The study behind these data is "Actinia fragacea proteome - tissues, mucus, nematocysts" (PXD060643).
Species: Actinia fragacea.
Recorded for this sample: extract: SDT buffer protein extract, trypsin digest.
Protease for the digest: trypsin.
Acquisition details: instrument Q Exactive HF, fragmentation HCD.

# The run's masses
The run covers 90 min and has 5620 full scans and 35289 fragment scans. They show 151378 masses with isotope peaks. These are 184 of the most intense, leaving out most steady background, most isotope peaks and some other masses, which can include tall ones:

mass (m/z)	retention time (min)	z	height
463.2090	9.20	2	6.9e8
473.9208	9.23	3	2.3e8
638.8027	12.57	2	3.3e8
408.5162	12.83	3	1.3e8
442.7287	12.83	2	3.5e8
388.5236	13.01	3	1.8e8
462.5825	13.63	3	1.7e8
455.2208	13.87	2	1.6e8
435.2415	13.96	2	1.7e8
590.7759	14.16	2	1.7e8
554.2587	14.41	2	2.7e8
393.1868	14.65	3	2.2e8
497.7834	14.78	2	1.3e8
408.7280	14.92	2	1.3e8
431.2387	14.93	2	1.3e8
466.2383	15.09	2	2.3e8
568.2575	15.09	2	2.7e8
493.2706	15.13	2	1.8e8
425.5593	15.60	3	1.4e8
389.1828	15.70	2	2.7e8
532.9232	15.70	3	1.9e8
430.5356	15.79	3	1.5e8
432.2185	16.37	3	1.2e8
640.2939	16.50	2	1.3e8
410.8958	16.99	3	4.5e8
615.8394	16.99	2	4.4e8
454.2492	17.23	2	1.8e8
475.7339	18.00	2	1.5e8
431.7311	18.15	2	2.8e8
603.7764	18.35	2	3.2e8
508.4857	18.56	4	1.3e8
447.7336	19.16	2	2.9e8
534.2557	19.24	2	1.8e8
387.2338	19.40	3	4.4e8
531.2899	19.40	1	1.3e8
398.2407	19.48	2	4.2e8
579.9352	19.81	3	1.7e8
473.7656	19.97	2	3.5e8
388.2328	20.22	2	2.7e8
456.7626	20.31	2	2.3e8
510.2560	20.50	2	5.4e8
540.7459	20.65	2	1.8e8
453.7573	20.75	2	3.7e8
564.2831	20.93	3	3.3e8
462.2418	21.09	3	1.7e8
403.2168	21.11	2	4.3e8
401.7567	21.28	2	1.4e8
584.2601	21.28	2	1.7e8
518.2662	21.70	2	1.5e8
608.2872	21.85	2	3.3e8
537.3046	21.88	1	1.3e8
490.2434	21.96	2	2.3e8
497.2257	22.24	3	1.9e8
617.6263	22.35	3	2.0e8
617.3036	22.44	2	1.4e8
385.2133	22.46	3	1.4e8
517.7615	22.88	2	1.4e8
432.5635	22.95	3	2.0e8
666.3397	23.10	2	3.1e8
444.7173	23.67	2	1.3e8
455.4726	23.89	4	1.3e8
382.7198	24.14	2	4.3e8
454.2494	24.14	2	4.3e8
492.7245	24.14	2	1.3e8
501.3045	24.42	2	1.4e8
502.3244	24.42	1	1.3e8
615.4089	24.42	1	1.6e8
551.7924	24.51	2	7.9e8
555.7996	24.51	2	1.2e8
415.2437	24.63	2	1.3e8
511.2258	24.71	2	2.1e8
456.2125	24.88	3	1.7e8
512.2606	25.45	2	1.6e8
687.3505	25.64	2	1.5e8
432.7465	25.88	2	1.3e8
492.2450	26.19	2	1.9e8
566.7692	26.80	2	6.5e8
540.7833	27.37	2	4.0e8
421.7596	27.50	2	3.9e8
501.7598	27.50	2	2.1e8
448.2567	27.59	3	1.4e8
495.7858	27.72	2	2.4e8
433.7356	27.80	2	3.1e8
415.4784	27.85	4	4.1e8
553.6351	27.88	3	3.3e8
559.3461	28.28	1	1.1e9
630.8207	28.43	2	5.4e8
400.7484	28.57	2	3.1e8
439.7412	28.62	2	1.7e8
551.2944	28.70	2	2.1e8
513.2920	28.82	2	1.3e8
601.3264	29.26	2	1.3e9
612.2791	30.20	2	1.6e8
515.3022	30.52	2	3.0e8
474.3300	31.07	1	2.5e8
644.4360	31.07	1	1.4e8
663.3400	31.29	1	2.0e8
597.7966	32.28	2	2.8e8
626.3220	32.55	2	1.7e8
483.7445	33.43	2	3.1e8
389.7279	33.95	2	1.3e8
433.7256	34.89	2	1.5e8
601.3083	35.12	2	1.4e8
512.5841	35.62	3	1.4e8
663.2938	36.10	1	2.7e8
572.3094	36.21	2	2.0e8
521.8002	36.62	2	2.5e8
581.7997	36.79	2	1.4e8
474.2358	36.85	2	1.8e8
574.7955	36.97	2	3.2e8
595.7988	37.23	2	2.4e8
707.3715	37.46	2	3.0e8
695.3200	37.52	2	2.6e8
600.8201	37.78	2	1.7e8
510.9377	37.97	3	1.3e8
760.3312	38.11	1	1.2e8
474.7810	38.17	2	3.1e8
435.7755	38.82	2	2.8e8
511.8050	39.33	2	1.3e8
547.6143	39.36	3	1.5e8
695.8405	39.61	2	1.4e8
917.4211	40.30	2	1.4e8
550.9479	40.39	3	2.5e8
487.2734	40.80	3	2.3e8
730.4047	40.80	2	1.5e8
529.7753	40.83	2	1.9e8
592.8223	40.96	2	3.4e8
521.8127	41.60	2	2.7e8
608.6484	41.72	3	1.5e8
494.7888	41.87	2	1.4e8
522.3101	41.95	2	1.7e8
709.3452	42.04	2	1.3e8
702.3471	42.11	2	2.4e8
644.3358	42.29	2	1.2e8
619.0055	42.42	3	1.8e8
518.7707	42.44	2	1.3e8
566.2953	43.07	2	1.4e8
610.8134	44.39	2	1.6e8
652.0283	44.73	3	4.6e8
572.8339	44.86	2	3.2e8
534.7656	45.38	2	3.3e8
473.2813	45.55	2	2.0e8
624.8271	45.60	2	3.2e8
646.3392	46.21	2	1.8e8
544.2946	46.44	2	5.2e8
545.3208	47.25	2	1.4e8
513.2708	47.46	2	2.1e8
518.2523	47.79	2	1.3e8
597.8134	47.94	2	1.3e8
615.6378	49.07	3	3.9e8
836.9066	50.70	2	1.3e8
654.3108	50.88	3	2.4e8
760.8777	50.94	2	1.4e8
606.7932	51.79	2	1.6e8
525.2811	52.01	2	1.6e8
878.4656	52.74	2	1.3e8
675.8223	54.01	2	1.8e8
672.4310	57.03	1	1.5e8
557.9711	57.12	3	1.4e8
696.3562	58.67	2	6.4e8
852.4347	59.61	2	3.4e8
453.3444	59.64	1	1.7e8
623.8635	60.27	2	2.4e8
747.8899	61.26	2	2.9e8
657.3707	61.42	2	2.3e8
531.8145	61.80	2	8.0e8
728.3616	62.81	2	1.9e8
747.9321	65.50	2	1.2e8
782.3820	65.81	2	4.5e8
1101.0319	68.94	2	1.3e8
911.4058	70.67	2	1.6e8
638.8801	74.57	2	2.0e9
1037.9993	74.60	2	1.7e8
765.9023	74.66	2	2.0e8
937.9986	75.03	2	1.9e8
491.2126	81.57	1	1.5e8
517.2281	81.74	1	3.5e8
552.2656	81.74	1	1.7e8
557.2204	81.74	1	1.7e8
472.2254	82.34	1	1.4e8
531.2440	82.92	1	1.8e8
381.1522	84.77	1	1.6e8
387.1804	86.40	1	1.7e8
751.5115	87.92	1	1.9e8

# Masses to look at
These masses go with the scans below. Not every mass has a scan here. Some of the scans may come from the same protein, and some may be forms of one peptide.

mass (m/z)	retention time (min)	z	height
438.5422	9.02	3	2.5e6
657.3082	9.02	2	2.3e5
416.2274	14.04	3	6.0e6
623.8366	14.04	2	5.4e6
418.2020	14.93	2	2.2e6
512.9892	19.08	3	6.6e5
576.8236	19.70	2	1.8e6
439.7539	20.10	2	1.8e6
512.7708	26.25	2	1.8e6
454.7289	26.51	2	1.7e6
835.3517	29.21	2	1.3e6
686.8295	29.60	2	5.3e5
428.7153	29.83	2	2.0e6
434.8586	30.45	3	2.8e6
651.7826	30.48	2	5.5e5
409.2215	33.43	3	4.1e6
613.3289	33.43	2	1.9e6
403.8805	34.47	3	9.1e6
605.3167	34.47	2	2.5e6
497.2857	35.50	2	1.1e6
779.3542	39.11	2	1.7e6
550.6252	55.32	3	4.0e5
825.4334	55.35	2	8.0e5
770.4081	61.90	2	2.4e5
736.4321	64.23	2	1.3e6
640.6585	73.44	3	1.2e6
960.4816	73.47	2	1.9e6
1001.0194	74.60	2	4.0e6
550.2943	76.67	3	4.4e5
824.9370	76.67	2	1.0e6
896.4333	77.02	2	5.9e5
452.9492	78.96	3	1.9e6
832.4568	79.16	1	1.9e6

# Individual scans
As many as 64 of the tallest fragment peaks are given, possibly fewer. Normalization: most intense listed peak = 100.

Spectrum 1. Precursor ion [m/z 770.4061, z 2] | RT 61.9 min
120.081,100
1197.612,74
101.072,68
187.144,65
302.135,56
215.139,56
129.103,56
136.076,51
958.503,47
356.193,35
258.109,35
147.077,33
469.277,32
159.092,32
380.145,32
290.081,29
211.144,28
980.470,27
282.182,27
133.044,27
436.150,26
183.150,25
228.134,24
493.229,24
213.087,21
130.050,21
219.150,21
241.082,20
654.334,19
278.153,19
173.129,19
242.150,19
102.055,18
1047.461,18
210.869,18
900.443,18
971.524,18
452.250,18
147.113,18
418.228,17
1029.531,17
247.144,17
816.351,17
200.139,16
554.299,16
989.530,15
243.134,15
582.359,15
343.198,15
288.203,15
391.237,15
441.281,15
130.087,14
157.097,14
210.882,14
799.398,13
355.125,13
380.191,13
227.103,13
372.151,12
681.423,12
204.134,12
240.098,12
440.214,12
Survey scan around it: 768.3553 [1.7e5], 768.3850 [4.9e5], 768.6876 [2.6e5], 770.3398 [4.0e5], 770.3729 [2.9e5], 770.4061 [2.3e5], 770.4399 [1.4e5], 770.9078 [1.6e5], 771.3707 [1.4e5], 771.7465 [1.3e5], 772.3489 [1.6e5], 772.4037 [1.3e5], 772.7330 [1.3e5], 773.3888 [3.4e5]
What each peak is: 101.072 is imm. Q; 102.055 is imm. E; 120.081 is imm. F; 129.103 is y1-H2O; 130.087 is y1-NH3; 147.113 is y1; 187.144 is a2; 204.134 is y2; 215.139 is b2; 343.198 is b3; 654.334 is y12-H2O²⁺; 799.398 is y7; 900.443 is y8; 1197.612 is y11
Likeliest peptide: TLQPSLTEFTFAGK
Confidence: favoured

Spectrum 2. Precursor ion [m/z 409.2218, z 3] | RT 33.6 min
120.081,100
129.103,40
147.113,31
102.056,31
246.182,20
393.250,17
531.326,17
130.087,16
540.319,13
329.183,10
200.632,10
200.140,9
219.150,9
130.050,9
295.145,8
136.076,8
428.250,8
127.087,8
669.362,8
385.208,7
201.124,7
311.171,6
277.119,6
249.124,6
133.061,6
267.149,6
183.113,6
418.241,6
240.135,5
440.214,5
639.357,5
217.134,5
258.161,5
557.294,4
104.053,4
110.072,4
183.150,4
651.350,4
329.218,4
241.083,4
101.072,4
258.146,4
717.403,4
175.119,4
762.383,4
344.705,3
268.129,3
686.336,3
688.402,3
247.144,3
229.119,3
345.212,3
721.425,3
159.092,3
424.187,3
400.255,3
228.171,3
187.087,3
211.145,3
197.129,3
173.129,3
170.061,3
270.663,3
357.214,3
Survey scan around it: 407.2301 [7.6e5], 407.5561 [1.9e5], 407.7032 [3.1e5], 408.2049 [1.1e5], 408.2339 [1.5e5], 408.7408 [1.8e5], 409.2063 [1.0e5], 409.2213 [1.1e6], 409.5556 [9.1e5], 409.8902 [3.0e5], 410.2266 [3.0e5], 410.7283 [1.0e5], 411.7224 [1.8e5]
What each peak is: 102.056 is imm. E; 120.081 is imm. F; 129.103 is y1-H2O; 130.087 is y1-NH3; 147.113 is y1; 183.113 is b2-NH3; 197.129 is y3²⁺; 200.140 is b2; 201.124 is int. EV-CO; 219.150 is int. FV-CO; 228.171 is y2-H2O; 229.119 is int. EV; 240.135 is int. KE-H2O; 246.182 is y2; 247.144 is int. FV; 249.124 is int. EF-CO; 258.146 is int. KE; 267.149 is int. FF-CO; 270.663 is y4²⁺; 277.119 is int. EF; 295.145 is int. FF; 311.171 is b3-H2O; 329.183 is b3; 357.214 is int. KEV; 393.250 is y3; 400.255 is a4; 424.187 is int. EFF; 428.250 is b4; 540.319 is y4; 557.294 is b5; 651.350 is y5-H2O; 669.362 is y5; 686.336 is b6
Likeliest peptide: AKEVEEFFVK
Confidence: secure

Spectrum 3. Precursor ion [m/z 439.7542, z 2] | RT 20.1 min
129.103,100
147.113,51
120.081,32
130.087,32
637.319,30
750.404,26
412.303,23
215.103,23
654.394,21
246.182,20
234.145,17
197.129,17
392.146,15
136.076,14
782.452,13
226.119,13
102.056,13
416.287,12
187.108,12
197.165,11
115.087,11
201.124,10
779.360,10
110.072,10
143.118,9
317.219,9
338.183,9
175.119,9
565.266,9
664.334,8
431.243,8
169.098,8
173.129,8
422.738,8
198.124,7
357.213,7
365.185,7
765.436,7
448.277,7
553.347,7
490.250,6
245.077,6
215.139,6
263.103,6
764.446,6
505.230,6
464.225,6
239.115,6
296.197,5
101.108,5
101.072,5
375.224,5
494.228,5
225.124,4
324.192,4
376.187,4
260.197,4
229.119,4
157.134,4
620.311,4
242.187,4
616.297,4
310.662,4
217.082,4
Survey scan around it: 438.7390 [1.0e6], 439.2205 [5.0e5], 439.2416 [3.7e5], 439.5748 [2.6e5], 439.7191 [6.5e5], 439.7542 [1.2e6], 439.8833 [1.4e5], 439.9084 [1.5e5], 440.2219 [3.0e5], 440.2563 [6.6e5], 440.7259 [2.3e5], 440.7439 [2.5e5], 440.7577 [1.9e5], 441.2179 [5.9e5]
What each peak is: 101.108 is a1; 102.056 is imm. E; 120.081 is imm. F; 129.103 is y1-H2O; 130.087 is y1-NH3; 147.113 is y1; 242.187 is b2; 246.182 is y2; 357.213 is y3-H2O; 375.224 is y3; 376.187 is int. LFD; 392.146 is int. FDE; 431.243 is parent-NH3²⁺; 490.250 is y4; 505.230 is int. LFDE; 616.297 is b5-NH3; 637.319 is y5; 750.404 is y6
Likeliest peptide: KLFDEVK
Confidence: secure
Probable second peptide in the scan: VDVAEMSK (2+, m/z 439.72): 215.103 is b2; 234.145 is y2; 365.185 is y3; 494.228 is y4; 565.266 is y5; 664.334 is y6; 779.360 is y7

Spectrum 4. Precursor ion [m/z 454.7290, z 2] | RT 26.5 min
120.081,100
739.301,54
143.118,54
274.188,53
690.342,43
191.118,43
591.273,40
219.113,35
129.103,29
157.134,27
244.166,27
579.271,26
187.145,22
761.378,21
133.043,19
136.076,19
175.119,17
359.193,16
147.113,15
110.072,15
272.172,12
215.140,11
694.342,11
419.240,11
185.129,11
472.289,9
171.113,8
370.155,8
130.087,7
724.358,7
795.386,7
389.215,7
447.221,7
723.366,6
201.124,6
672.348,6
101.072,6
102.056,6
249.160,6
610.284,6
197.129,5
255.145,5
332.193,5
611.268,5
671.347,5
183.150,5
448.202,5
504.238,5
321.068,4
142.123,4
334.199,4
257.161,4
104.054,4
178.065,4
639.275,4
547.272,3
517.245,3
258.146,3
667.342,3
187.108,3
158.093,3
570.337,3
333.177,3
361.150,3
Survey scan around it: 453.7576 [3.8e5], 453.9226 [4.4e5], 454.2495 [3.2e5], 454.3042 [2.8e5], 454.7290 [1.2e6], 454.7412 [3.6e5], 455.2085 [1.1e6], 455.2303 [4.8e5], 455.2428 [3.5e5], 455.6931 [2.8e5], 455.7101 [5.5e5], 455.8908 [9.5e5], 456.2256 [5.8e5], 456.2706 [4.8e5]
What each peak is: 120.081 is imm. F; 158.093 is y1-NH3; 175.119 is y1; 191.118 is a2; 219.113 is b2; 257.161 is y2-NH3; 258.146 is int. AVS; 274.188 is y2; 389.215 is y3; 504.238 is y4; 591.273 is y5; 690.342 is y6; 761.378 is y7
Likeliest peptide: FAVSDDVR
Confidence: secure
Probable second peptide in the scan: ALLYDGQK (2+, m/z 454.25): 147.113 is y1; 185.129 is b2; 332.193 is y3; 447.221 is y4; 610.284 is y5; 723.366 is y6

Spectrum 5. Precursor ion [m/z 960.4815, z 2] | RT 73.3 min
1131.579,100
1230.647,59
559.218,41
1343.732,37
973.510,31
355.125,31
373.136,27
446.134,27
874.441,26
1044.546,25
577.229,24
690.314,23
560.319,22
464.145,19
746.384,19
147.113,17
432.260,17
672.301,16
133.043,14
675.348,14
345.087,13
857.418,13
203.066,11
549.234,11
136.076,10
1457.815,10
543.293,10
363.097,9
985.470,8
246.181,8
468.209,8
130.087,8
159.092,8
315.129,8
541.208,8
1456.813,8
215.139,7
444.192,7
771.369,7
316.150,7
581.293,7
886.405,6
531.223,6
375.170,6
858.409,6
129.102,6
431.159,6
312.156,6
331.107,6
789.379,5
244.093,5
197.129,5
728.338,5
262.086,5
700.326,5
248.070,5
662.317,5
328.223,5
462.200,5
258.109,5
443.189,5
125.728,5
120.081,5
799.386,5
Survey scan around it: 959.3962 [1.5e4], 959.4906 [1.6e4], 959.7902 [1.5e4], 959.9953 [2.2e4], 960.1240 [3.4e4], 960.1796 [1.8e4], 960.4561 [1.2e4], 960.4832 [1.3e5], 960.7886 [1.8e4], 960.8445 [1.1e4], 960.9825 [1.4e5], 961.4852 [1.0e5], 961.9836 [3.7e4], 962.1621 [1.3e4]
What each peak is: 129.102 is y1-H2O; 130.087 is y1-NH3; 133.043 is imm. C(cam); 147.113 is y1; 159.092 is imm. W; 197.129 is int. TL-H2O; 203.066 is b2; 215.139 is int. TL; 244.093 is int. DQ; 246.181 is y2; 248.070 is int. SC(cam); 262.086 is int. C(cam)T; 315.129 is int. QAD; 328.223 is int. TLL; 345.087 is b3-H2O; 363.097 is b3; 375.170 is int. C(cam)TL; 432.260 is y3; 443.189 is int. QADQ; 446.134 is b4-H2O; 462.200 is int. SC(cam)TL; 464.145 is b4; 543.293 is y4-NH3; 549.234 is a5; 559.218 is b5-H2O; 560.319 is y4; 577.229 is b5; 662.317 is a6; 672.301 is b6-H2O; 675.348 is y5; 690.314 is b6; 746.384 is y6; 771.369 is b7-H2O; 789.379 is b7; 857.418 is y7-NH3; 858.409 is b8-H2O; 874.441 is y7; 973.510 is y8; 1044.546 is y9; 1131.579 is y10; 1230.647 is y11; 1343.732 is y12; 1456.813 is y13; 1457.815 is y13 iso1
Likeliest peptide: DSC(cam)TLLVSAVQADQWVK
Confidence: secure

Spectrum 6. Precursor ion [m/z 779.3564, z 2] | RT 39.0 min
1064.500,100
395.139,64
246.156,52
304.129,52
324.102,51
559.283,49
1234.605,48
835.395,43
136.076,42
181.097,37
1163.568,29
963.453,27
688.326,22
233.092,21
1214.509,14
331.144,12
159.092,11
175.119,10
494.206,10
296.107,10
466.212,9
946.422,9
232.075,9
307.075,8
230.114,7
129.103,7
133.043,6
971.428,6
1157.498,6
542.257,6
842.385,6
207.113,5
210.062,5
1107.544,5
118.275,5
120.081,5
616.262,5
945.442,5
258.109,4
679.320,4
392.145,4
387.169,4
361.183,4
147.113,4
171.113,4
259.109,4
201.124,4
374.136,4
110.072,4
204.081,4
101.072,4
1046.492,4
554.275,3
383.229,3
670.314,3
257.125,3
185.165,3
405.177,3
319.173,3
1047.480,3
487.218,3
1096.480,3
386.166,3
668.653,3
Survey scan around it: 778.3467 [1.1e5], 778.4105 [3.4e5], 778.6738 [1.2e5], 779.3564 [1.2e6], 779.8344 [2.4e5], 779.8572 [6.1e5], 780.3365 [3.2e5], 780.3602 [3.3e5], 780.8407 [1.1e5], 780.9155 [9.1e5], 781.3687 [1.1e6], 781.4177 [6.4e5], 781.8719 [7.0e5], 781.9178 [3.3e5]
What each peak is: 101.072 is imm. Q; 120.081 is imm. F; 133.043 is imm. C(cam); 136.076 is imm. Y; 171.113 is int. AV; 175.119 is y1; 201.124 is int. VT; 204.081 is int. C(cam)A-CO; 230.114 is int. TQ; 232.075 is int. C(cam)A; 246.156 is y2; 296.107 is a2; 324.102 is b2; 331.144 is int. C(cam)AV; 361.183 is y3; 387.169 is int. QFE-H2O; 395.139 is b3; 405.177 is int. QFE; 466.212 is a4; 494.206 is b4; 542.257 is y5-NH3; 559.283 is y5; 670.314 is y6-H2O; 688.326 is y6; 835.395 is y7; 945.442 is y8-H2O; 946.422 is y8-NH3; 963.453 is y8; 1046.492 is y9-H2O; 1047.480 is y9-NH3; 1064.500 is y9; 1096.480 is b9; 1163.568 is y10; 1234.605 is y11
Likeliest peptide: YC(cam)AVTQFEPTDAR
Confidence: secure

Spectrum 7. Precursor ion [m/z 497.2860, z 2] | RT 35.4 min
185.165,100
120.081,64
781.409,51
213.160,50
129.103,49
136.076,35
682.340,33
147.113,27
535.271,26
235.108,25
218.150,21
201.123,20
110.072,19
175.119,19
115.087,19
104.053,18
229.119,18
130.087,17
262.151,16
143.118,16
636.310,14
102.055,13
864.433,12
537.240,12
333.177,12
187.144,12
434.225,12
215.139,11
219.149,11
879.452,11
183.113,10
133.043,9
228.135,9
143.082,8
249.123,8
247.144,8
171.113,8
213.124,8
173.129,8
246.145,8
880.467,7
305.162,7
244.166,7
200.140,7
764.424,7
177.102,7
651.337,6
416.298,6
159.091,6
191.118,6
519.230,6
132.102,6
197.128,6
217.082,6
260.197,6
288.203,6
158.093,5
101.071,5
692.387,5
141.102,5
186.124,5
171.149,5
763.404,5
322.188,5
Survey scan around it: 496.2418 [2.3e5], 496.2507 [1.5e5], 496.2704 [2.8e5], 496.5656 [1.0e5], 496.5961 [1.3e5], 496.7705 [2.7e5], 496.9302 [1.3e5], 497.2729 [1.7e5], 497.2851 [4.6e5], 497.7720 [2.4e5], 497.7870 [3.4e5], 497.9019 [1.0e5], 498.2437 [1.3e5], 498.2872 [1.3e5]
What each peak is: 120.081 is imm. F; 129.103 is y1-H2O; 130.087 is y1-NH3; 147.113 is y1; 185.165 is a2; 200.140 is y2-H2O; 201.123 is y2-NH3; 213.160 is b2; 217.082 is int. TD; 218.150 is y2; 219.149 is int. VF-CO; 247.144 is int. VF; 249.123 is int. FT; 333.177 is y3; 434.225 is y4; 535.271 is y5; 682.340 is y6; 763.404 is y7-H2O; 781.409 is y7
Likeliest peptide: LVVFTTDAK
Confidence: secure

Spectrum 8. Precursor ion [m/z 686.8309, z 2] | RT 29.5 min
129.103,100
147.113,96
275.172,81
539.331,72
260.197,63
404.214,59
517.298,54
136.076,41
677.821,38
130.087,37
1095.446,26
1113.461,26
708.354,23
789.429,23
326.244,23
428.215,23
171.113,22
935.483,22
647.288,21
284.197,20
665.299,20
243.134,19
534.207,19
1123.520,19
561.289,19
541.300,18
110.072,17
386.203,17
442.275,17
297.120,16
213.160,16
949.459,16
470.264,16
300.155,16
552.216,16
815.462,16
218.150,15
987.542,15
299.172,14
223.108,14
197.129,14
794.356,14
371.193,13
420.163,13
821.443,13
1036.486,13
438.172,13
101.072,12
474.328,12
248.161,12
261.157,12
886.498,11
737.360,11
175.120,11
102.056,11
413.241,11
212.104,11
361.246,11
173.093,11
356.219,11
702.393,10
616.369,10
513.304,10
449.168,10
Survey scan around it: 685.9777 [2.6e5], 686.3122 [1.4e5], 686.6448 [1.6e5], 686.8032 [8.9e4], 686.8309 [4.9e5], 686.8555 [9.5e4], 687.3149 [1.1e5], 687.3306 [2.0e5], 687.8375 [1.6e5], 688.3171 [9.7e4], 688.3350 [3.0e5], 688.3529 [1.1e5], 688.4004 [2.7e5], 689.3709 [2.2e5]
What each peak is: 102.056 is a1; 110.072 is imm. H; 129.103 is y1-H2O; 130.087 is y1-NH3; 147.113 is y1; 260.197 is y2; 420.163 is b5-H2O; 438.172 is b5; 449.168 is int. FGED; 534.207 is b6-H2O; 552.216 is b6; 561.289 is y5; 647.288 is b7-H2O; 665.299 is b7; 677.821 is parent-H2O²⁺; 708.354 is y6; 794.356 is b8-H2O; 821.443 is y7; 935.483 is y8; 1095.446 is b11-H2O; 1113.461 is b11
Likeliest peptide: EGGGHNIFGEDIK
Confidence: secure

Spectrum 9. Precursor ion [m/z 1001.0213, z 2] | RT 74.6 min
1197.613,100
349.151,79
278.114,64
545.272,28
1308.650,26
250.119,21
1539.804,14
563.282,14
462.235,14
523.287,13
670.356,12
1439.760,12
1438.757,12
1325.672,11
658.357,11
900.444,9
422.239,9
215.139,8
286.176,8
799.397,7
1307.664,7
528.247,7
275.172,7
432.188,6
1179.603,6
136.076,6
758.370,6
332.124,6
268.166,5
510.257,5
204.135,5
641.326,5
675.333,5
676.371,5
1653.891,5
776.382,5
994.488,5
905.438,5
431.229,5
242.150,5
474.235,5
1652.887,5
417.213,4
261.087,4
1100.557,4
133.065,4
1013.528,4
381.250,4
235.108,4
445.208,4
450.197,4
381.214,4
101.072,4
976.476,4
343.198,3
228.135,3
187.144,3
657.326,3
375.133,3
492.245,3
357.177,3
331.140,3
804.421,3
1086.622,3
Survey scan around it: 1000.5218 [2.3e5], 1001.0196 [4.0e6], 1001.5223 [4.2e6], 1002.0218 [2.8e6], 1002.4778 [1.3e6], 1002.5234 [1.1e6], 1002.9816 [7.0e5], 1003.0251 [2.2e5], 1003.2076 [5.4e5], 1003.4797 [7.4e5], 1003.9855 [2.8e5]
What each peak is: 101.072 is imm. Q; 136.076 is imm. Y; 187.144 is int. LT-CO; 204.135 is y2; 215.139 is int. LT; 235.108 is int. YA; 242.150 is int. LQ; 250.119 is a2; 261.087 is b2-NH3; 268.166 is int. ALT-H2O; 275.172 is y3; 278.114 is b2; 286.176 is int. ALT; 331.140 is b3-H2O; 332.124 is b3-NH3; 343.198 is int. TLQ; 349.151 is b3; 422.239 is y4; 445.208 is b4-NH3; 462.235 is b4; 523.287 is y5; 545.272 is b5-H2O; 563.282 is b5; 658.357 is b6-H2O; 670.356 is y6; 675.333 is int. PSLTEF; 676.371 is b6; 799.397 is y7; 804.421 is b7; 900.444 is y8; 1013.528 is y9; 1100.557 is y10; 1179.603 is y11-H2O; 1197.613 is y11; 1307.664 is y12-H2O; 1308.650 is y12-NH3; 1325.672 is y12; 1438.757 is y13; 1439.760 is y13 iso1; 1539.804 is y14; 1652.887 is y15; 1653.891 is y15 iso1
Likeliest peptide: NYALTLQPSLTEFTFAGK
Confidence: secure

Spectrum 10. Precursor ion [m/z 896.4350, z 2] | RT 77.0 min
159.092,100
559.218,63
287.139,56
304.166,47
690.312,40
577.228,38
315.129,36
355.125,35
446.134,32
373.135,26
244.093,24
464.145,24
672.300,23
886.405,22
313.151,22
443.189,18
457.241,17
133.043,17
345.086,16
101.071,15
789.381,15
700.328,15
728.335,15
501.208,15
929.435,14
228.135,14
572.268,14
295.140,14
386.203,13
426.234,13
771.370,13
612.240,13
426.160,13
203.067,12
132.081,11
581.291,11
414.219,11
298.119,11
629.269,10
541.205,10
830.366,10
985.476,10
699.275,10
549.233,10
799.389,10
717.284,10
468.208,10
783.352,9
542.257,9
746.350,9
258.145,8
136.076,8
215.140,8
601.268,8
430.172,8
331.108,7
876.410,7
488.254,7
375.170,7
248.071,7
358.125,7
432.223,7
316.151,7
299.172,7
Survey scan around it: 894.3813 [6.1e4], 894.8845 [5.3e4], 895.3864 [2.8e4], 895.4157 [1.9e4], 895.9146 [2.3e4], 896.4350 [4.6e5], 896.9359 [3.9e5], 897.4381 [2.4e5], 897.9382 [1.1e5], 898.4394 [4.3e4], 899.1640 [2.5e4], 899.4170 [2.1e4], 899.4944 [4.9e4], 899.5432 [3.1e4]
Relative to scan 5, this peptide measures about 128.09 Da lighter. The peaks in common include scan 5's b2, b4, b5, b6 and b7. Moved by the same mass: scan 5's y3 to 304.166 (y2 here), y4 to 432.223 (y3 here), y7 to 746.350 (y6 here).
What each peak is: 101.071 is imm. Q; 133.043 is imm. C(cam); 159.092 is imm. W; 203.067 is b2; 215.140 is int. TL; 228.135 is int. VQ; 244.093 is int. DQ; 248.071 is int. SC(cam); 258.145 is int. VSA; 299.172 is int. AVQ; 304.166 is y2; 315.129 is int. QAD; 345.086 is b3-H2O; 375.170 is int. C(cam)TL; 386.203 is int. SAVQ; 430.172 is int. DQW; 432.223 is y3; 443.189 is int. QADQ; 446.134 is b4-H2O; 464.145 is b4; 488.254 is int. C(cam)TLL; 501.208 is int. ADQW; 549.233 is a5; 559.218 is b5-H2O; 577.228 is b5; 672.300 is b6-H2O; 690.312 is b6; 728.335 is y6-H2O; 746.350 is y6; 771.370 is b7-H2O; 789.381 is b7; 876.410 is b8; 929.435 is b9-H2O; 985.476 is y9-H2O
Likeliest peptide: DSC(cam)TLLVSAVQADQWV
Confidence: secure

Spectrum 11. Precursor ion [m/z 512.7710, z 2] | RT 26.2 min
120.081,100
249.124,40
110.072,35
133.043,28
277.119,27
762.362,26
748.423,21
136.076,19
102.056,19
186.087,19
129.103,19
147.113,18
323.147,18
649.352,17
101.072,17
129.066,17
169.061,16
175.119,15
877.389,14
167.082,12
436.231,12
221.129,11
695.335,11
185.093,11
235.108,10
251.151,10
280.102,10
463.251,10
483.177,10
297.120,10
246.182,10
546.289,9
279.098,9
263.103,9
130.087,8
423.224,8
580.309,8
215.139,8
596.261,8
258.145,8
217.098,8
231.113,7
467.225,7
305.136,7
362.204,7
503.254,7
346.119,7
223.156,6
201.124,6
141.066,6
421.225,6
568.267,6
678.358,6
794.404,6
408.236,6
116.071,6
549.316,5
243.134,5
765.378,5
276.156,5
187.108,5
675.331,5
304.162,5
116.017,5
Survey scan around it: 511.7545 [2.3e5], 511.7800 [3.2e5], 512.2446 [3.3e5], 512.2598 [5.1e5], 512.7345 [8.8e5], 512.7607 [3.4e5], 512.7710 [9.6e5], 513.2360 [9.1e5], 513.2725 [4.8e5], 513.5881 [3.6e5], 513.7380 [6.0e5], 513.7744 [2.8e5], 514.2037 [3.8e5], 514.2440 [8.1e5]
What each peak is: 101.072 is imm. Q; 102.056 is imm. E; 120.081 is imm. F; 129.103 is y1-H2O; 130.087 is y1-NH3; 147.113 is y1; 249.124 is a2; 258.145 is y2-NH3; 277.119 is b2; 362.204 is y3; 463.251 is y4; 649.352 is y6; 748.423 is y7
Likeliest peptide: FEVSVTSQK
Confidence: secure

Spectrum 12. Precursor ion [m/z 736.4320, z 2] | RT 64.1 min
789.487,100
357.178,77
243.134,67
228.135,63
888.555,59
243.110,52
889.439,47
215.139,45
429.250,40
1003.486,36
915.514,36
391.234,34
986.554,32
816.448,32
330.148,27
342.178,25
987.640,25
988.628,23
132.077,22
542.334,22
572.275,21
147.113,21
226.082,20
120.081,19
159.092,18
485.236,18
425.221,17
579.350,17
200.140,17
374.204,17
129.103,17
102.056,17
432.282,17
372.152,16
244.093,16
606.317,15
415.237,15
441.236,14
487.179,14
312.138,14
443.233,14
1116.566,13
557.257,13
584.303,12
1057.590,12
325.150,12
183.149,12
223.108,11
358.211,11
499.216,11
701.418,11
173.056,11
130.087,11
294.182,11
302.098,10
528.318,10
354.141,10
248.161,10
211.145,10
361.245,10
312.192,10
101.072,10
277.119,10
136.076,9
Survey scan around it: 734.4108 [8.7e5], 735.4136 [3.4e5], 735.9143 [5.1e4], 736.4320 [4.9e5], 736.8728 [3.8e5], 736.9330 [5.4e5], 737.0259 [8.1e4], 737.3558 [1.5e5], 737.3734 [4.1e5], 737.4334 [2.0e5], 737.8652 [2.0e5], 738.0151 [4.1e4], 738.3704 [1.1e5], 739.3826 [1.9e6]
What each peak is: 101.072 is imm. Q; 102.056 is imm. E; 120.081 is imm. F; 129.103 is y1-H2O; 130.087 is y1-NH3; 147.113 is y1; 215.139 is a2; 243.134 is b2; 248.161 is y2; 342.178 is int. NQV; 354.141 is int. ENQ-H2O; 357.178 is b3; 358.211 is int. PIF; 361.245 is y3; 372.152 is int. ENQ; 429.250 is int. PIFA; 432.282 is y4; 485.236 is b4; 542.334 is int. PIFAI; 579.350 is y5; 584.303 is b5; 789.487 is y7; 888.555 is y8
Likeliest peptide: LENQVVPIFAITK
Confidence: secure

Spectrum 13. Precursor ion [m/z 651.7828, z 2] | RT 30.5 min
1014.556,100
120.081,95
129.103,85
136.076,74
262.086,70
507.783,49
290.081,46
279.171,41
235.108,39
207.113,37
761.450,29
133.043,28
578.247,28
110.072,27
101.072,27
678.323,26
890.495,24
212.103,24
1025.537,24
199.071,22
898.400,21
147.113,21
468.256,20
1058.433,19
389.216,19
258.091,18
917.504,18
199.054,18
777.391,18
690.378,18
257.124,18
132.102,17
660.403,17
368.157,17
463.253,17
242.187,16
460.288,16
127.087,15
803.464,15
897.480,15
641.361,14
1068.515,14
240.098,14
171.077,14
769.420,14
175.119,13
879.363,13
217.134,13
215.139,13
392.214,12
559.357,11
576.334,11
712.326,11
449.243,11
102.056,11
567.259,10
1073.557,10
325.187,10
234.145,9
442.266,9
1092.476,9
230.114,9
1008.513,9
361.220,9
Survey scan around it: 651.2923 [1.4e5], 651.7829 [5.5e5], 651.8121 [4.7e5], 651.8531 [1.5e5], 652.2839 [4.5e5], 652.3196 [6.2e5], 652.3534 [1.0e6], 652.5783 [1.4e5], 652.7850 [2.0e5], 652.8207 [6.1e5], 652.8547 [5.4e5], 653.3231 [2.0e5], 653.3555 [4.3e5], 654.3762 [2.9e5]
What each peak is: 102.056 is imm. E; 110.072 is imm. H; 120.081 is imm. F; 129.103 is y1-H2O; 133.043 is imm. C(cam); 147.113 is y1; 217.134 is a2; 468.256 is y4; 578.247 is y9²⁺; 712.326 is y6; 898.400 is y7; 1058.433 is y8
Likeliest peptide: FPC(cam)WDEPSHK
Confidence: probable

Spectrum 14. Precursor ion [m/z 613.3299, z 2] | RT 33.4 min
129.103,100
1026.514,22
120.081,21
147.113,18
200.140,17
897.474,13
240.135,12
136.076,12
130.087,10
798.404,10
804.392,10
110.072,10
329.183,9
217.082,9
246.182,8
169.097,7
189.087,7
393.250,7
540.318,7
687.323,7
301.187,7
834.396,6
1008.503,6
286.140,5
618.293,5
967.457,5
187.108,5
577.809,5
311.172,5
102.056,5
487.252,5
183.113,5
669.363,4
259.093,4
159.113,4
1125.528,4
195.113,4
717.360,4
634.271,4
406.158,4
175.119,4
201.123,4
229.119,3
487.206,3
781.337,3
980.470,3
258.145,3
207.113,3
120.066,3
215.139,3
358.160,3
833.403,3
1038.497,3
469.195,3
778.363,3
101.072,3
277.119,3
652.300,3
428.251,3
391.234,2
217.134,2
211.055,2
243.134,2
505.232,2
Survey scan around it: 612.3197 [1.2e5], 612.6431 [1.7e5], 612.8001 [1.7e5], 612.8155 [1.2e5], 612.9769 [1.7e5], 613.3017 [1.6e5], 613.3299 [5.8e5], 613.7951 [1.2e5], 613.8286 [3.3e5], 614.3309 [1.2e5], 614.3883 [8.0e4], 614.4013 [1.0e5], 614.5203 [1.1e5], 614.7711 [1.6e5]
Same neutral mass as scan 2, in a different charge state and at about the same time. Shared peaks include that scan's b2, b3, b4, y1, y2, y3, y4 and y5.
What each peak is: 102.056 is imm. E; 120.081 is imm. F; 129.103 is y1-H2O; 130.087 is y1-NH3; 147.113 is y1; 183.113 is b2-NH3; 200.140 is b2; 246.182 is y2; 301.187 is a3; 311.172 is b3-H2O; 329.183 is b3; 358.160 is int. EVE; 393.250 is y3; 428.251 is b4; 487.206 is int. EVEE; 505.232 is int. VEEF; 540.318 is y4; 577.809 is y9²⁺; 669.363 is y5; 798.404 is y6; 833.403 is b7; 897.474 is y7; 980.470 is b8; 1008.503 is y8-H2O; 1026.514 is y8
Likeliest peptide: AKEVEEFFVK
Confidence: secure

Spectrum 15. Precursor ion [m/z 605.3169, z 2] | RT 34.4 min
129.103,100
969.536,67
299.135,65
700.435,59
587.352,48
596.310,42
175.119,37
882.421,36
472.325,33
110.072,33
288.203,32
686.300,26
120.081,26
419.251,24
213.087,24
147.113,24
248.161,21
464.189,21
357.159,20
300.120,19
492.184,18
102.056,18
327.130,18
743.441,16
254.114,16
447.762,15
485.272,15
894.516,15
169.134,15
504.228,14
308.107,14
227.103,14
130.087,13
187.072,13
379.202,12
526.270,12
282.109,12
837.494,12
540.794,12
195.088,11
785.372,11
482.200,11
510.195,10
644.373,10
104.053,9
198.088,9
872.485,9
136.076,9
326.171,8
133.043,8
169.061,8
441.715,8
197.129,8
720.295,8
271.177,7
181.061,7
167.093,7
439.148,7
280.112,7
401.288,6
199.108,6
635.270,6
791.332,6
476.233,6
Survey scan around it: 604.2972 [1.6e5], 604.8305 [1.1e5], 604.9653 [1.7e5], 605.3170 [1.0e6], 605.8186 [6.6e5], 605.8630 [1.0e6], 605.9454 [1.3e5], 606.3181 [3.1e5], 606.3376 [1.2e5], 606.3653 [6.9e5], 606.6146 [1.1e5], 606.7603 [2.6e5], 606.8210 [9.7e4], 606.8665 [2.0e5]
What each peak is: 102.056 is a1; 110.072 is imm. H; 169.061 is b2-H2O; 175.119 is y1; 187.072 is b2; 271.177 is y2-NH3; 288.203 is y2; 401.288 is y3; 419.251 is y7²⁺; 447.762 is y8²⁺; 472.325 is y4; 482.200 is a5; 492.184 is b5-H2O; 510.195 is b5; 540.794 is y10²⁺; 587.352 is y5; 596.310 is parent-H2O²⁺; 700.435 is y6; 720.295 is b7-H2O; 791.332 is b8-H2O; 837.494 is y7; 894.516 is y8
Likeliest peptide: EGEGHLDALLR
Confidence: secure

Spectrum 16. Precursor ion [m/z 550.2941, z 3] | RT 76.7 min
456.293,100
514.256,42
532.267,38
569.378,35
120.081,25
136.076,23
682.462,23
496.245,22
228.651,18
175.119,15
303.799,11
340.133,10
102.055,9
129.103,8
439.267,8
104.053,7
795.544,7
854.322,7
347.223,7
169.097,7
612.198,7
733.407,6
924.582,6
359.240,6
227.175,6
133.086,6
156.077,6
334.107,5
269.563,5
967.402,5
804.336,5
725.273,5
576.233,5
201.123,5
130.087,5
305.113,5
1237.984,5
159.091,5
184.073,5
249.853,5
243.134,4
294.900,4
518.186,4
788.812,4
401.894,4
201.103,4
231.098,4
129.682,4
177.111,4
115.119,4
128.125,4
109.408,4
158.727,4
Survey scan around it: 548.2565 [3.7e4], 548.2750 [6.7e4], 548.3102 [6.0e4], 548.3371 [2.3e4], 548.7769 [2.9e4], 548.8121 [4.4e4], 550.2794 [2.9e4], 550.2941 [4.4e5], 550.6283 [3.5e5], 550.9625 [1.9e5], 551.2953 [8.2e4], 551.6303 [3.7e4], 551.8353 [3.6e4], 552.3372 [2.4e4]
What each peak is: 102.055 is imm. E; 104.053 is imm. M; 136.076 is imm. Y; 169.097 is int. PA; 175.119 is y1; 227.175 is int. LL; 228.651 is y4²⁺; 243.134 is int. LE; 334.107 is int. SDM; 359.240 is y3; 439.267 is y4-NH3; 456.293 is y4; 569.378 is y5; 612.198 is b5; 682.462 is y6; 725.273 is b6; 795.544 is y7; 854.322 is b7; 924.582 is y8; 967.402 is b8
Likeliest peptide: YDSDMLELLLPAIR
Confidence: secure

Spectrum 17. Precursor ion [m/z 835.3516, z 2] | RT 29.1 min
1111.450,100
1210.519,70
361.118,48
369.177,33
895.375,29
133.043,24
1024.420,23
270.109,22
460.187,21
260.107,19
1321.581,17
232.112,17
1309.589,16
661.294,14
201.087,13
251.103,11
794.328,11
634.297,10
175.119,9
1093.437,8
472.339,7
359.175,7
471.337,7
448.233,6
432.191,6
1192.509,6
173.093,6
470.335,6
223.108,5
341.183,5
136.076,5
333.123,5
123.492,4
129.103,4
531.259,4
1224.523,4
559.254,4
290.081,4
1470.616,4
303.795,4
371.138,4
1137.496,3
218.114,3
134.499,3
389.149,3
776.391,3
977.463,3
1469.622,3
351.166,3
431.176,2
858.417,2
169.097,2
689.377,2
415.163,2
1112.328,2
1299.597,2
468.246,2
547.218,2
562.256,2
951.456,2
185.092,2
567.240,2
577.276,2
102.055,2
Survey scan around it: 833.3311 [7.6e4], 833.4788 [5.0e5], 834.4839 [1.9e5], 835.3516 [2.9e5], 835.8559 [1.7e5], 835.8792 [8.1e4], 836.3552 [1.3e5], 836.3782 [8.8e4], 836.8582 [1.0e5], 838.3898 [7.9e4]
What each peak is: 102.055 is imm. E; 133.043 is imm. C(cam); 173.093 is a2; 175.119 is y1; 201.087 is b2; 232.112 is int. C(cam)V-CO; 260.107 is int. C(cam)V; 290.081 is int. EC(cam); 333.123 is a3; 359.175 is int. C(cam)VV; 361.118 is b3; 371.138 is int. EC(cam)V-H2O; 389.149 is int. EC(cam)V; 432.191 is a4; 448.233 is y3; 460.187 is b4; 531.259 is a5; 547.218 is y9-H2O²⁺; 559.254 is b5; 577.276 is y4; 634.297 is y5; 794.328 is y6; 895.375 is y7; 1024.420 is y8; 1093.437 is b10; 1111.450 is y9; 1192.509 is y10-H2O; 1210.519 is y10; 1309.589 is y11; 1469.622 is y12; 1470.616 is y12 iso1
Likeliest peptide: AEC(cam)VVSETC(cam)GEC(cam)IR
Confidence: secure

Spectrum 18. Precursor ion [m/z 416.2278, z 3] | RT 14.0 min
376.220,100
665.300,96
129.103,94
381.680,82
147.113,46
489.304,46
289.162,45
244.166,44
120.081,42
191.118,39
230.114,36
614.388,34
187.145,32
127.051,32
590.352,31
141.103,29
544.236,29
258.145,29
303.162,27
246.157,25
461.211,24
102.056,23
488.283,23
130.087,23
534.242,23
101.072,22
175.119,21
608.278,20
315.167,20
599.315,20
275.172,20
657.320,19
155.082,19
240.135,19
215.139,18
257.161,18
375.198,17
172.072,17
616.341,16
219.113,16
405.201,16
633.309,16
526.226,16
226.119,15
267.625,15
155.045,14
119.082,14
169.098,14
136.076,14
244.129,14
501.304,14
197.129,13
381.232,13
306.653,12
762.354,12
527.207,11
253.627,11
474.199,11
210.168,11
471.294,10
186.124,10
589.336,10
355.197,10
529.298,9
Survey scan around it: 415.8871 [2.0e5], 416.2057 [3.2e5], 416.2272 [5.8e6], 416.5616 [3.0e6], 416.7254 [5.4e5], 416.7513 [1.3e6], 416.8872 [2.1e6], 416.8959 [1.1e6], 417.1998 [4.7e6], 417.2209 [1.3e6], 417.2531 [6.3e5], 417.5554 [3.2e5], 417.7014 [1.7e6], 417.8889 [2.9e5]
What each peak is: 101.072 is imm. Q; 102.056 is imm. E; 129.103 is y1-H2O; 130.087 is y1-NH3; 147.113 is y1; 155.045 is b2-NH3; 172.072 is b2; 257.161 is y2-H2O; 258.145 is y2-NH3; 275.172 is y2; 376.220 is y3; 471.294 is y4-H2O; 489.304 is y4; 526.226 is b5-H2O; 527.207 is b5-NH3; 529.298 is y9-H2O²⁺; 544.236 is b5; 590.352 is y5; 657.320 is b6
Likeliest peptide: GNDKELTITQK
Confidence: secure

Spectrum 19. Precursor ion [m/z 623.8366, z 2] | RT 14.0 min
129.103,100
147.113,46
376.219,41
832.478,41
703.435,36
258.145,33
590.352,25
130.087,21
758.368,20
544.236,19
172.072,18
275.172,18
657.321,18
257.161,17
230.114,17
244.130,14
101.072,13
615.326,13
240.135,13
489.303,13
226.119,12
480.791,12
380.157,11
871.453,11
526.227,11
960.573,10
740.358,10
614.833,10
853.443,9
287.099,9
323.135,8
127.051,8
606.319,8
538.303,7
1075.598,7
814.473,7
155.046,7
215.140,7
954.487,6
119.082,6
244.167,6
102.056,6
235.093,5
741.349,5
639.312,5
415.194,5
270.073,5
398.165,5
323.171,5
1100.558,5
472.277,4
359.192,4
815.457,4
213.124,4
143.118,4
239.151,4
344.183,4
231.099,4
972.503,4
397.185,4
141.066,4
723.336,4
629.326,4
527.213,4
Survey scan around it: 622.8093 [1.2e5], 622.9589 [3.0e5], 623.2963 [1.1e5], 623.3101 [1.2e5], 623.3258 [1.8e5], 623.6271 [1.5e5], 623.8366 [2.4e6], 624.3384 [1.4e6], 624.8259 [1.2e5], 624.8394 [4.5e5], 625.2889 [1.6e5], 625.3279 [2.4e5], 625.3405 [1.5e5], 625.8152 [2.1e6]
Same neutral mass as scan 18, in a different charge state and at about the same time. Shared peaks include scan 18's b2, b5, b6, y1, y2, y3, y4 and y5.
What each peak is: 101.072 is imm. Q; 102.056 is imm. E; 129.103 is y1-H2O; 130.087 is y1-NH3; 147.113 is y1; 155.046 is b2-NH3; 172.072 is b2; 215.140 is int. LT; 230.114 is int. TQ; 244.130 is int. DK; 257.161 is y2-H2O; 258.145 is y2-NH3; 270.073 is b3-NH3; 275.172 is y2; 287.099 is b3; 344.183 is int. ELT; 359.192 is y3-NH3; 376.219 is y3; 397.185 is b4-H2O; 398.165 is b4-NH3; 415.194 is b4; 472.277 is y4-NH3; 480.791 is y8²⁺; 489.303 is y4; 526.227 is b5-H2O; 527.213 is b5-NH3; 538.303 is y9²⁺; 544.236 is b5; 590.352 is y5; 614.833 is parent-H2O²⁺; 615.326 is parent-NH3²⁺; 629.326 is a6; 639.312 is b6-H2O; 657.321 is b6; 703.435 is y6; 740.358 is b7-H2O; 758.368 is b7; 814.473 is y7-H2O; 815.457 is y7-NH3; 832.478 is y7; 853.443 is b8-H2O; 871.453 is b8; 954.487 is b9-H2O; 960.573 is y8; 972.503 is b9; 1075.598 is y9; 1100.558 is b10
Likeliest peptide: GNDKELTITQK
Confidence: secure

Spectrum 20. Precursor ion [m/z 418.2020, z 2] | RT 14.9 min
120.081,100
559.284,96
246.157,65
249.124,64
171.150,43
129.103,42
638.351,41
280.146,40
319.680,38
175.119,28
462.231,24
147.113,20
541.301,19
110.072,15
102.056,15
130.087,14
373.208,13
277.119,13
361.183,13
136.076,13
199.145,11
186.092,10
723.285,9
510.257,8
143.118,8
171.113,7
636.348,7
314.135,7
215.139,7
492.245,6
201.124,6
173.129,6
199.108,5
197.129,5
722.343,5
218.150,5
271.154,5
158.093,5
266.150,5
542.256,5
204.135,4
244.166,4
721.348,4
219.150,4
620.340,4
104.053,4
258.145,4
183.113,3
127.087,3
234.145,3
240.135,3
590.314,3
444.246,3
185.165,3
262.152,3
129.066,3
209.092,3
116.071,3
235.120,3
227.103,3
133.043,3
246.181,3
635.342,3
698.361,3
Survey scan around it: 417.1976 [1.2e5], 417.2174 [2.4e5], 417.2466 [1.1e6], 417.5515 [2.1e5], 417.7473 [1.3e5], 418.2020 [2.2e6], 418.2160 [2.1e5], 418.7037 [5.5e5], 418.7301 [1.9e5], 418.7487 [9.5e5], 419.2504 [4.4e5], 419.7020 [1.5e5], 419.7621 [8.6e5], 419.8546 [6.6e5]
Relative to scan 6, the neutral mass is about 722.31 Da lighter. Shared peaks include scan 6's y1, y2, y3 and y5.
What each peak is: 102.056 is imm. E; 120.081 is imm. F; 158.093 is y1-NH3; 171.113 is int. PT-CO; 175.119 is y1; 199.108 is int. PT; 209.092 is int. EP-H2O; 227.103 is int. EP; 246.157 is y2; 249.124 is a2; 277.119 is b2; 280.146 is y5²⁺; 314.135 is int. PTD; 361.183 is y3; 462.231 is y4; 542.256 is y5-NH3; 559.284 is y5
Likeliest peptide: FEPTDAR
Confidence: secure

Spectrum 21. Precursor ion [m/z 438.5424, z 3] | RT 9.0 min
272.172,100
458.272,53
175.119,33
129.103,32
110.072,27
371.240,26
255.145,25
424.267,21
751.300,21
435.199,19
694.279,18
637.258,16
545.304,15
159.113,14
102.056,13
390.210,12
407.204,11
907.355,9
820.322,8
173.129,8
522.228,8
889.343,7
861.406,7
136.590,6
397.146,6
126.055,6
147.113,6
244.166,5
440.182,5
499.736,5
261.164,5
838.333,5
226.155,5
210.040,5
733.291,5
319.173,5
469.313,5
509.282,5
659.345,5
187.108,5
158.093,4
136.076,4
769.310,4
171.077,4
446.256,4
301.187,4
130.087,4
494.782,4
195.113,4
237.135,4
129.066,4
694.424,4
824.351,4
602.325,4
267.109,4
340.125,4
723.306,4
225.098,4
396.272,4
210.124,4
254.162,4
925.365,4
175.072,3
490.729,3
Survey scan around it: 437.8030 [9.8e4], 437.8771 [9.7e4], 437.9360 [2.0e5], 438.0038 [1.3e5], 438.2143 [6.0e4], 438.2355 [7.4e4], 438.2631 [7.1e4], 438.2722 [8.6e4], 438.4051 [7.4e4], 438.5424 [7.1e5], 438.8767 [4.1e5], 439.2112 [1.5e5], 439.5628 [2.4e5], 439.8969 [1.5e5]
What each peak is: 102.056 is a1; 110.072 is imm. H; 136.590 is y2²⁺; 158.093 is y1-NH3; 159.113 is int. SV-CO; 175.072 is int. SS; 175.119 is y1; 187.108 is int. SV; 225.098 is int. HS; 237.135 is int. VH; 254.162 is y2-H2O; 255.145 is y2-NH3; 272.172 is y2; 340.125 is int. HSD; 371.240 is y3; 397.146 is int. HSDG; 435.199 is b4-H2O; 458.272 is y4; 490.729 is y10-H2O²⁺; 499.736 is y10²⁺; 522.228 is b5-H2O; 545.304 is y5; 602.325 is y6; 637.258 is b6-H2O; 659.345 is y7; 694.279 is b7-H2O; 751.300 is b8-H2O; 769.310 is b8; 838.333 is b9-H2O; 861.406 is y9; 925.365 is b10-H2O
Likeliest peptide: ESVHSDGGSSVPR
Confidence: secure

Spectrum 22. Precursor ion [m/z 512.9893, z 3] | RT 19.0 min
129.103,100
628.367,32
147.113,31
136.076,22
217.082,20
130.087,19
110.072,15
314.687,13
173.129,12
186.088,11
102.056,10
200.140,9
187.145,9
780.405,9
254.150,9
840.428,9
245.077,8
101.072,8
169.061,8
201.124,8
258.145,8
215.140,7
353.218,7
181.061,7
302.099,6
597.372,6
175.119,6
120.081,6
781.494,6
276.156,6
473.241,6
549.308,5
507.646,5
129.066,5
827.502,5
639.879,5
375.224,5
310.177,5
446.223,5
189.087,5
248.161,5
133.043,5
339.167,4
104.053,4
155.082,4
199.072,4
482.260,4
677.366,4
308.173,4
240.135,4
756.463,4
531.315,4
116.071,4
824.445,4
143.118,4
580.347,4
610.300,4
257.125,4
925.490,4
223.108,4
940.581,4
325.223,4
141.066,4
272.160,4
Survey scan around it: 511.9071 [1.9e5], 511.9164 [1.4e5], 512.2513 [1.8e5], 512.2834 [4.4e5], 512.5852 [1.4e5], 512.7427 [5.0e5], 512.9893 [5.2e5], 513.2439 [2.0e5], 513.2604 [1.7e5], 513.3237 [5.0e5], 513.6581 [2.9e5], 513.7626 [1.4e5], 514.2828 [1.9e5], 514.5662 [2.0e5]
What each peak is: 101.072 is imm. Q; 102.056 is imm. E; 129.103 is y1-H2O; 130.087 is y1-NH3; 147.113 is y1; 254.150 is int. PGV; 258.145 is y2-H2O; 276.156 is y2; 314.687 is y6²⁺; 353.218 is b3-NH3; 375.224 is y3; 482.260 is int. PGVVE; 531.315 is y5; 580.347 is b5-NH3; 597.372 is b5; 628.367 is y6; 639.879 is y12-NH3²⁺; 756.463 is y7; 781.494 is b7; 827.502 is y8; 940.581 is y9
Likeliest peptide: KIQQVLAKPGVVEK
Confidence: secure

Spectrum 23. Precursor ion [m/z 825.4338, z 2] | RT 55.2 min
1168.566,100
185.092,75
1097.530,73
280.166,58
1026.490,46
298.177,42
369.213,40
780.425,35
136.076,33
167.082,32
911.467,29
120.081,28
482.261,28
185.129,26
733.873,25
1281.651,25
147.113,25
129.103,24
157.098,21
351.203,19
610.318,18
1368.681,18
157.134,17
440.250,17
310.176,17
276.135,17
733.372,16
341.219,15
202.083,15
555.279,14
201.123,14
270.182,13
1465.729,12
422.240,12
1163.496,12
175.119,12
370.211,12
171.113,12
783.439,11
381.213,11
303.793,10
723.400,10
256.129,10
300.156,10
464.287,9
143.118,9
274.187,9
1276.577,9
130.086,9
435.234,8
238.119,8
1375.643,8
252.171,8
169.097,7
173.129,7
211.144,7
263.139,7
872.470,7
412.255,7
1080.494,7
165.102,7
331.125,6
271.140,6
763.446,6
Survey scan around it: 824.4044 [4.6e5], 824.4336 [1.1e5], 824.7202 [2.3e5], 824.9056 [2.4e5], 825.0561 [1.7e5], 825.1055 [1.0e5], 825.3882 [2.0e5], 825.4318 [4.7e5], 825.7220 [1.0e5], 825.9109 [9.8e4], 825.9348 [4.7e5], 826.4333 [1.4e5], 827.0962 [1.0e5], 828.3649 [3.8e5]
What each peak is: 129.103 is y1-H2O; 130.086 is y1-NH3; 136.076 is imm. Y; 143.118 is int. GL-CO; 147.113 is y1; 157.098 is int. PS-CO; 157.134 is a2; 167.082 is int. PS-H2O; 169.097 is int. AP; 171.113 is int. GL; 173.129 is int. SI-CO; 185.092 is int. PS; 185.129 is b2; 201.123 is int. SI; 238.119 is int. APS-H2O; 256.129 is int. APS; 280.166 is int. PSI-H2O; 298.177 is int. PSI; 310.176 is y2; 341.219 is a4; 351.203 is b4-H2O; 369.213 is b4; 381.213 is y3; 440.250 is int. PSIAA; 464.287 is b5-H2O; 482.261 is y4; 555.279 is int. PSIAAD; 610.318 is y5; 723.400 is y6; 733.372 is y14²⁺; 733.873 is y14²⁺ iso1; 780.425 is y7; 911.467 is y8; 1026.490 is y9; 1080.494 is y10-NH3; 1097.530 is y10; 1168.566 is y11; 1281.651 is y12; 1368.681 is y13; 1465.729 is y14
Likeliest peptide: IAPSIAADMGLQTAYK
Confidence: secure

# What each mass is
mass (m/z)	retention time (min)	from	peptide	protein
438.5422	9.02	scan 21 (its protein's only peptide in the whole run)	ESVHSDGGSSVPR	Uncharacterized protein LOC116308308 isoform X1 (A0A6P8J4E8) (rests on one peptide)
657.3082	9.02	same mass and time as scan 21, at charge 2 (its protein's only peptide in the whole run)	ESVHSDGGSSVPR	Uncharacterized protein LOC116308308 isoform X1 (A0A6P8J4E8) (rests on one peptide)
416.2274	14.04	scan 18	GNDKELTITQK	Aminopeptidase (A0A6P8J852)
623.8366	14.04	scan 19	GNDKELTITQK	Aminopeptidase (A0A6P8J852)
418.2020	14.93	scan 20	FEPTDAR	Aminopeptidase (A0A6P8J852)
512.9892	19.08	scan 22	KIQQVLAKPGVVEK	Glutathione synthetase (A0A6P8IDZ1)
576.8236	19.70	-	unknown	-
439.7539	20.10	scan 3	KLFDEVK	Glutathione synthetase (A0A6P8IDZ1)
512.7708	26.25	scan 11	FEVSVTSQK	Integrin beta (A0A6P8IZR4)
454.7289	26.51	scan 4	FAVSDDVR	Aminopeptidase (A0A6P8J852)
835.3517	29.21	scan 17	AEC(cam)VVSETC(cam)GEC(cam)IR	Integrin beta (A0A6P8IZR4)
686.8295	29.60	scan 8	EGGGHNIFGEDIK	Glutathione synthetase (A0A6P8IDZ1)
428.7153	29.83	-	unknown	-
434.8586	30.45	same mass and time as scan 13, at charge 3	FPC(cam)WDEPSHK	Aminopeptidase (A0A6P8J852)
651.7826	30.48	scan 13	FPC(cam)WDEPSHK	Aminopeptidase (A0A6P8J852)
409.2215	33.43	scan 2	AKEVEEFFVK	Aminopeptidase (A0A6P8J852)
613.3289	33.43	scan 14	AKEVEEFFVK	Aminopeptidase (A0A6P8J852)
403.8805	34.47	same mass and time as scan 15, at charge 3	EGEGHLDALLR	Aminopeptidase (A0A6P8J852)
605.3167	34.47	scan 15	EGEGHLDALLR	Aminopeptidase (A0A6P8J852)
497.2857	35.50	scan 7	LVVFTTDAK	Integrin beta (A0A6P8IZR4)
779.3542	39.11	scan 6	YC(cam)AVTQFEPTDAR	Aminopeptidase (A0A6P8J852)
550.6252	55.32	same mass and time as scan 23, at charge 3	IAPSIAADMGLQTAYK	A disintegrin and metalloproteinase with thrombospondin motifs 18-like (A0A6P8HS17)
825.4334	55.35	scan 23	IAPSIAADMGLQTAYK	A disintegrin and metalloproteinase with thrombospondin motifs 18-like (A0A6P8HS17)
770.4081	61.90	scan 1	TLQPSLTEFTFAGK (uncertain)	Aminopeptidase (A0A6P8J852), if the peptide is right
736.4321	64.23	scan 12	LENQVVPIFAITK	Integrin beta (A0A6P8IZR4)
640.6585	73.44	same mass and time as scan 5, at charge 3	DSC(cam)TLLVSAVQADQWVK	Aminopeptidase (A0A6P8J852)
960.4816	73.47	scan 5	DSC(cam)TLLVSAVQADQWVK	Aminopeptidase (A0A6P8J852)
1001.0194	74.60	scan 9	NYALTLQPSLTEFTFAGK	Aminopeptidase (A0A6P8J852)
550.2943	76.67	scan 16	YDSDMLELLLPAIR	Aminopeptidase (A0A6P8J852)
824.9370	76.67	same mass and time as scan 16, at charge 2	YDSDMLELLLPAIR	Aminopeptidase (A0A6P8J852)
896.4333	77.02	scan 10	DSC(cam)TLLVSAVQADQWV	Aminopeptidase (A0A6P8J852)
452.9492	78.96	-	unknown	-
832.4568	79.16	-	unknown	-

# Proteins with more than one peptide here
- Scans 2, 4, 5, 6, 9, 10, 13, 14, 15, 16, 18, 19 and 20: 11 peptides of Aminopeptidase (LOC116307796, A0A6P8J852, Actinia tenebrosa). These scans cover residues 62-79, 171-183, 186-195, 512-522, 561-577, 590-603, 693-703, 795-802 and 861-870 of its 910 residues. Scan 1 may belong here too.
- Scans 3, 8 and 22: 3 peptides of Glutathione synthetase (LOC116300109, A0A6P8IDZ1, Actinia tenebrosa). These scans cover residues 59-65, 329-342 and 390-402 of its 493 residues.
- Scans 7, 11, 12 and 17: 4 peptides of Integrin beta (LOC116306714, A0A6P8IZR4, Actinia tenebrosa). These scans cover residues 21-34, 259-267, 313-325 and 411-419 of its 775 residues.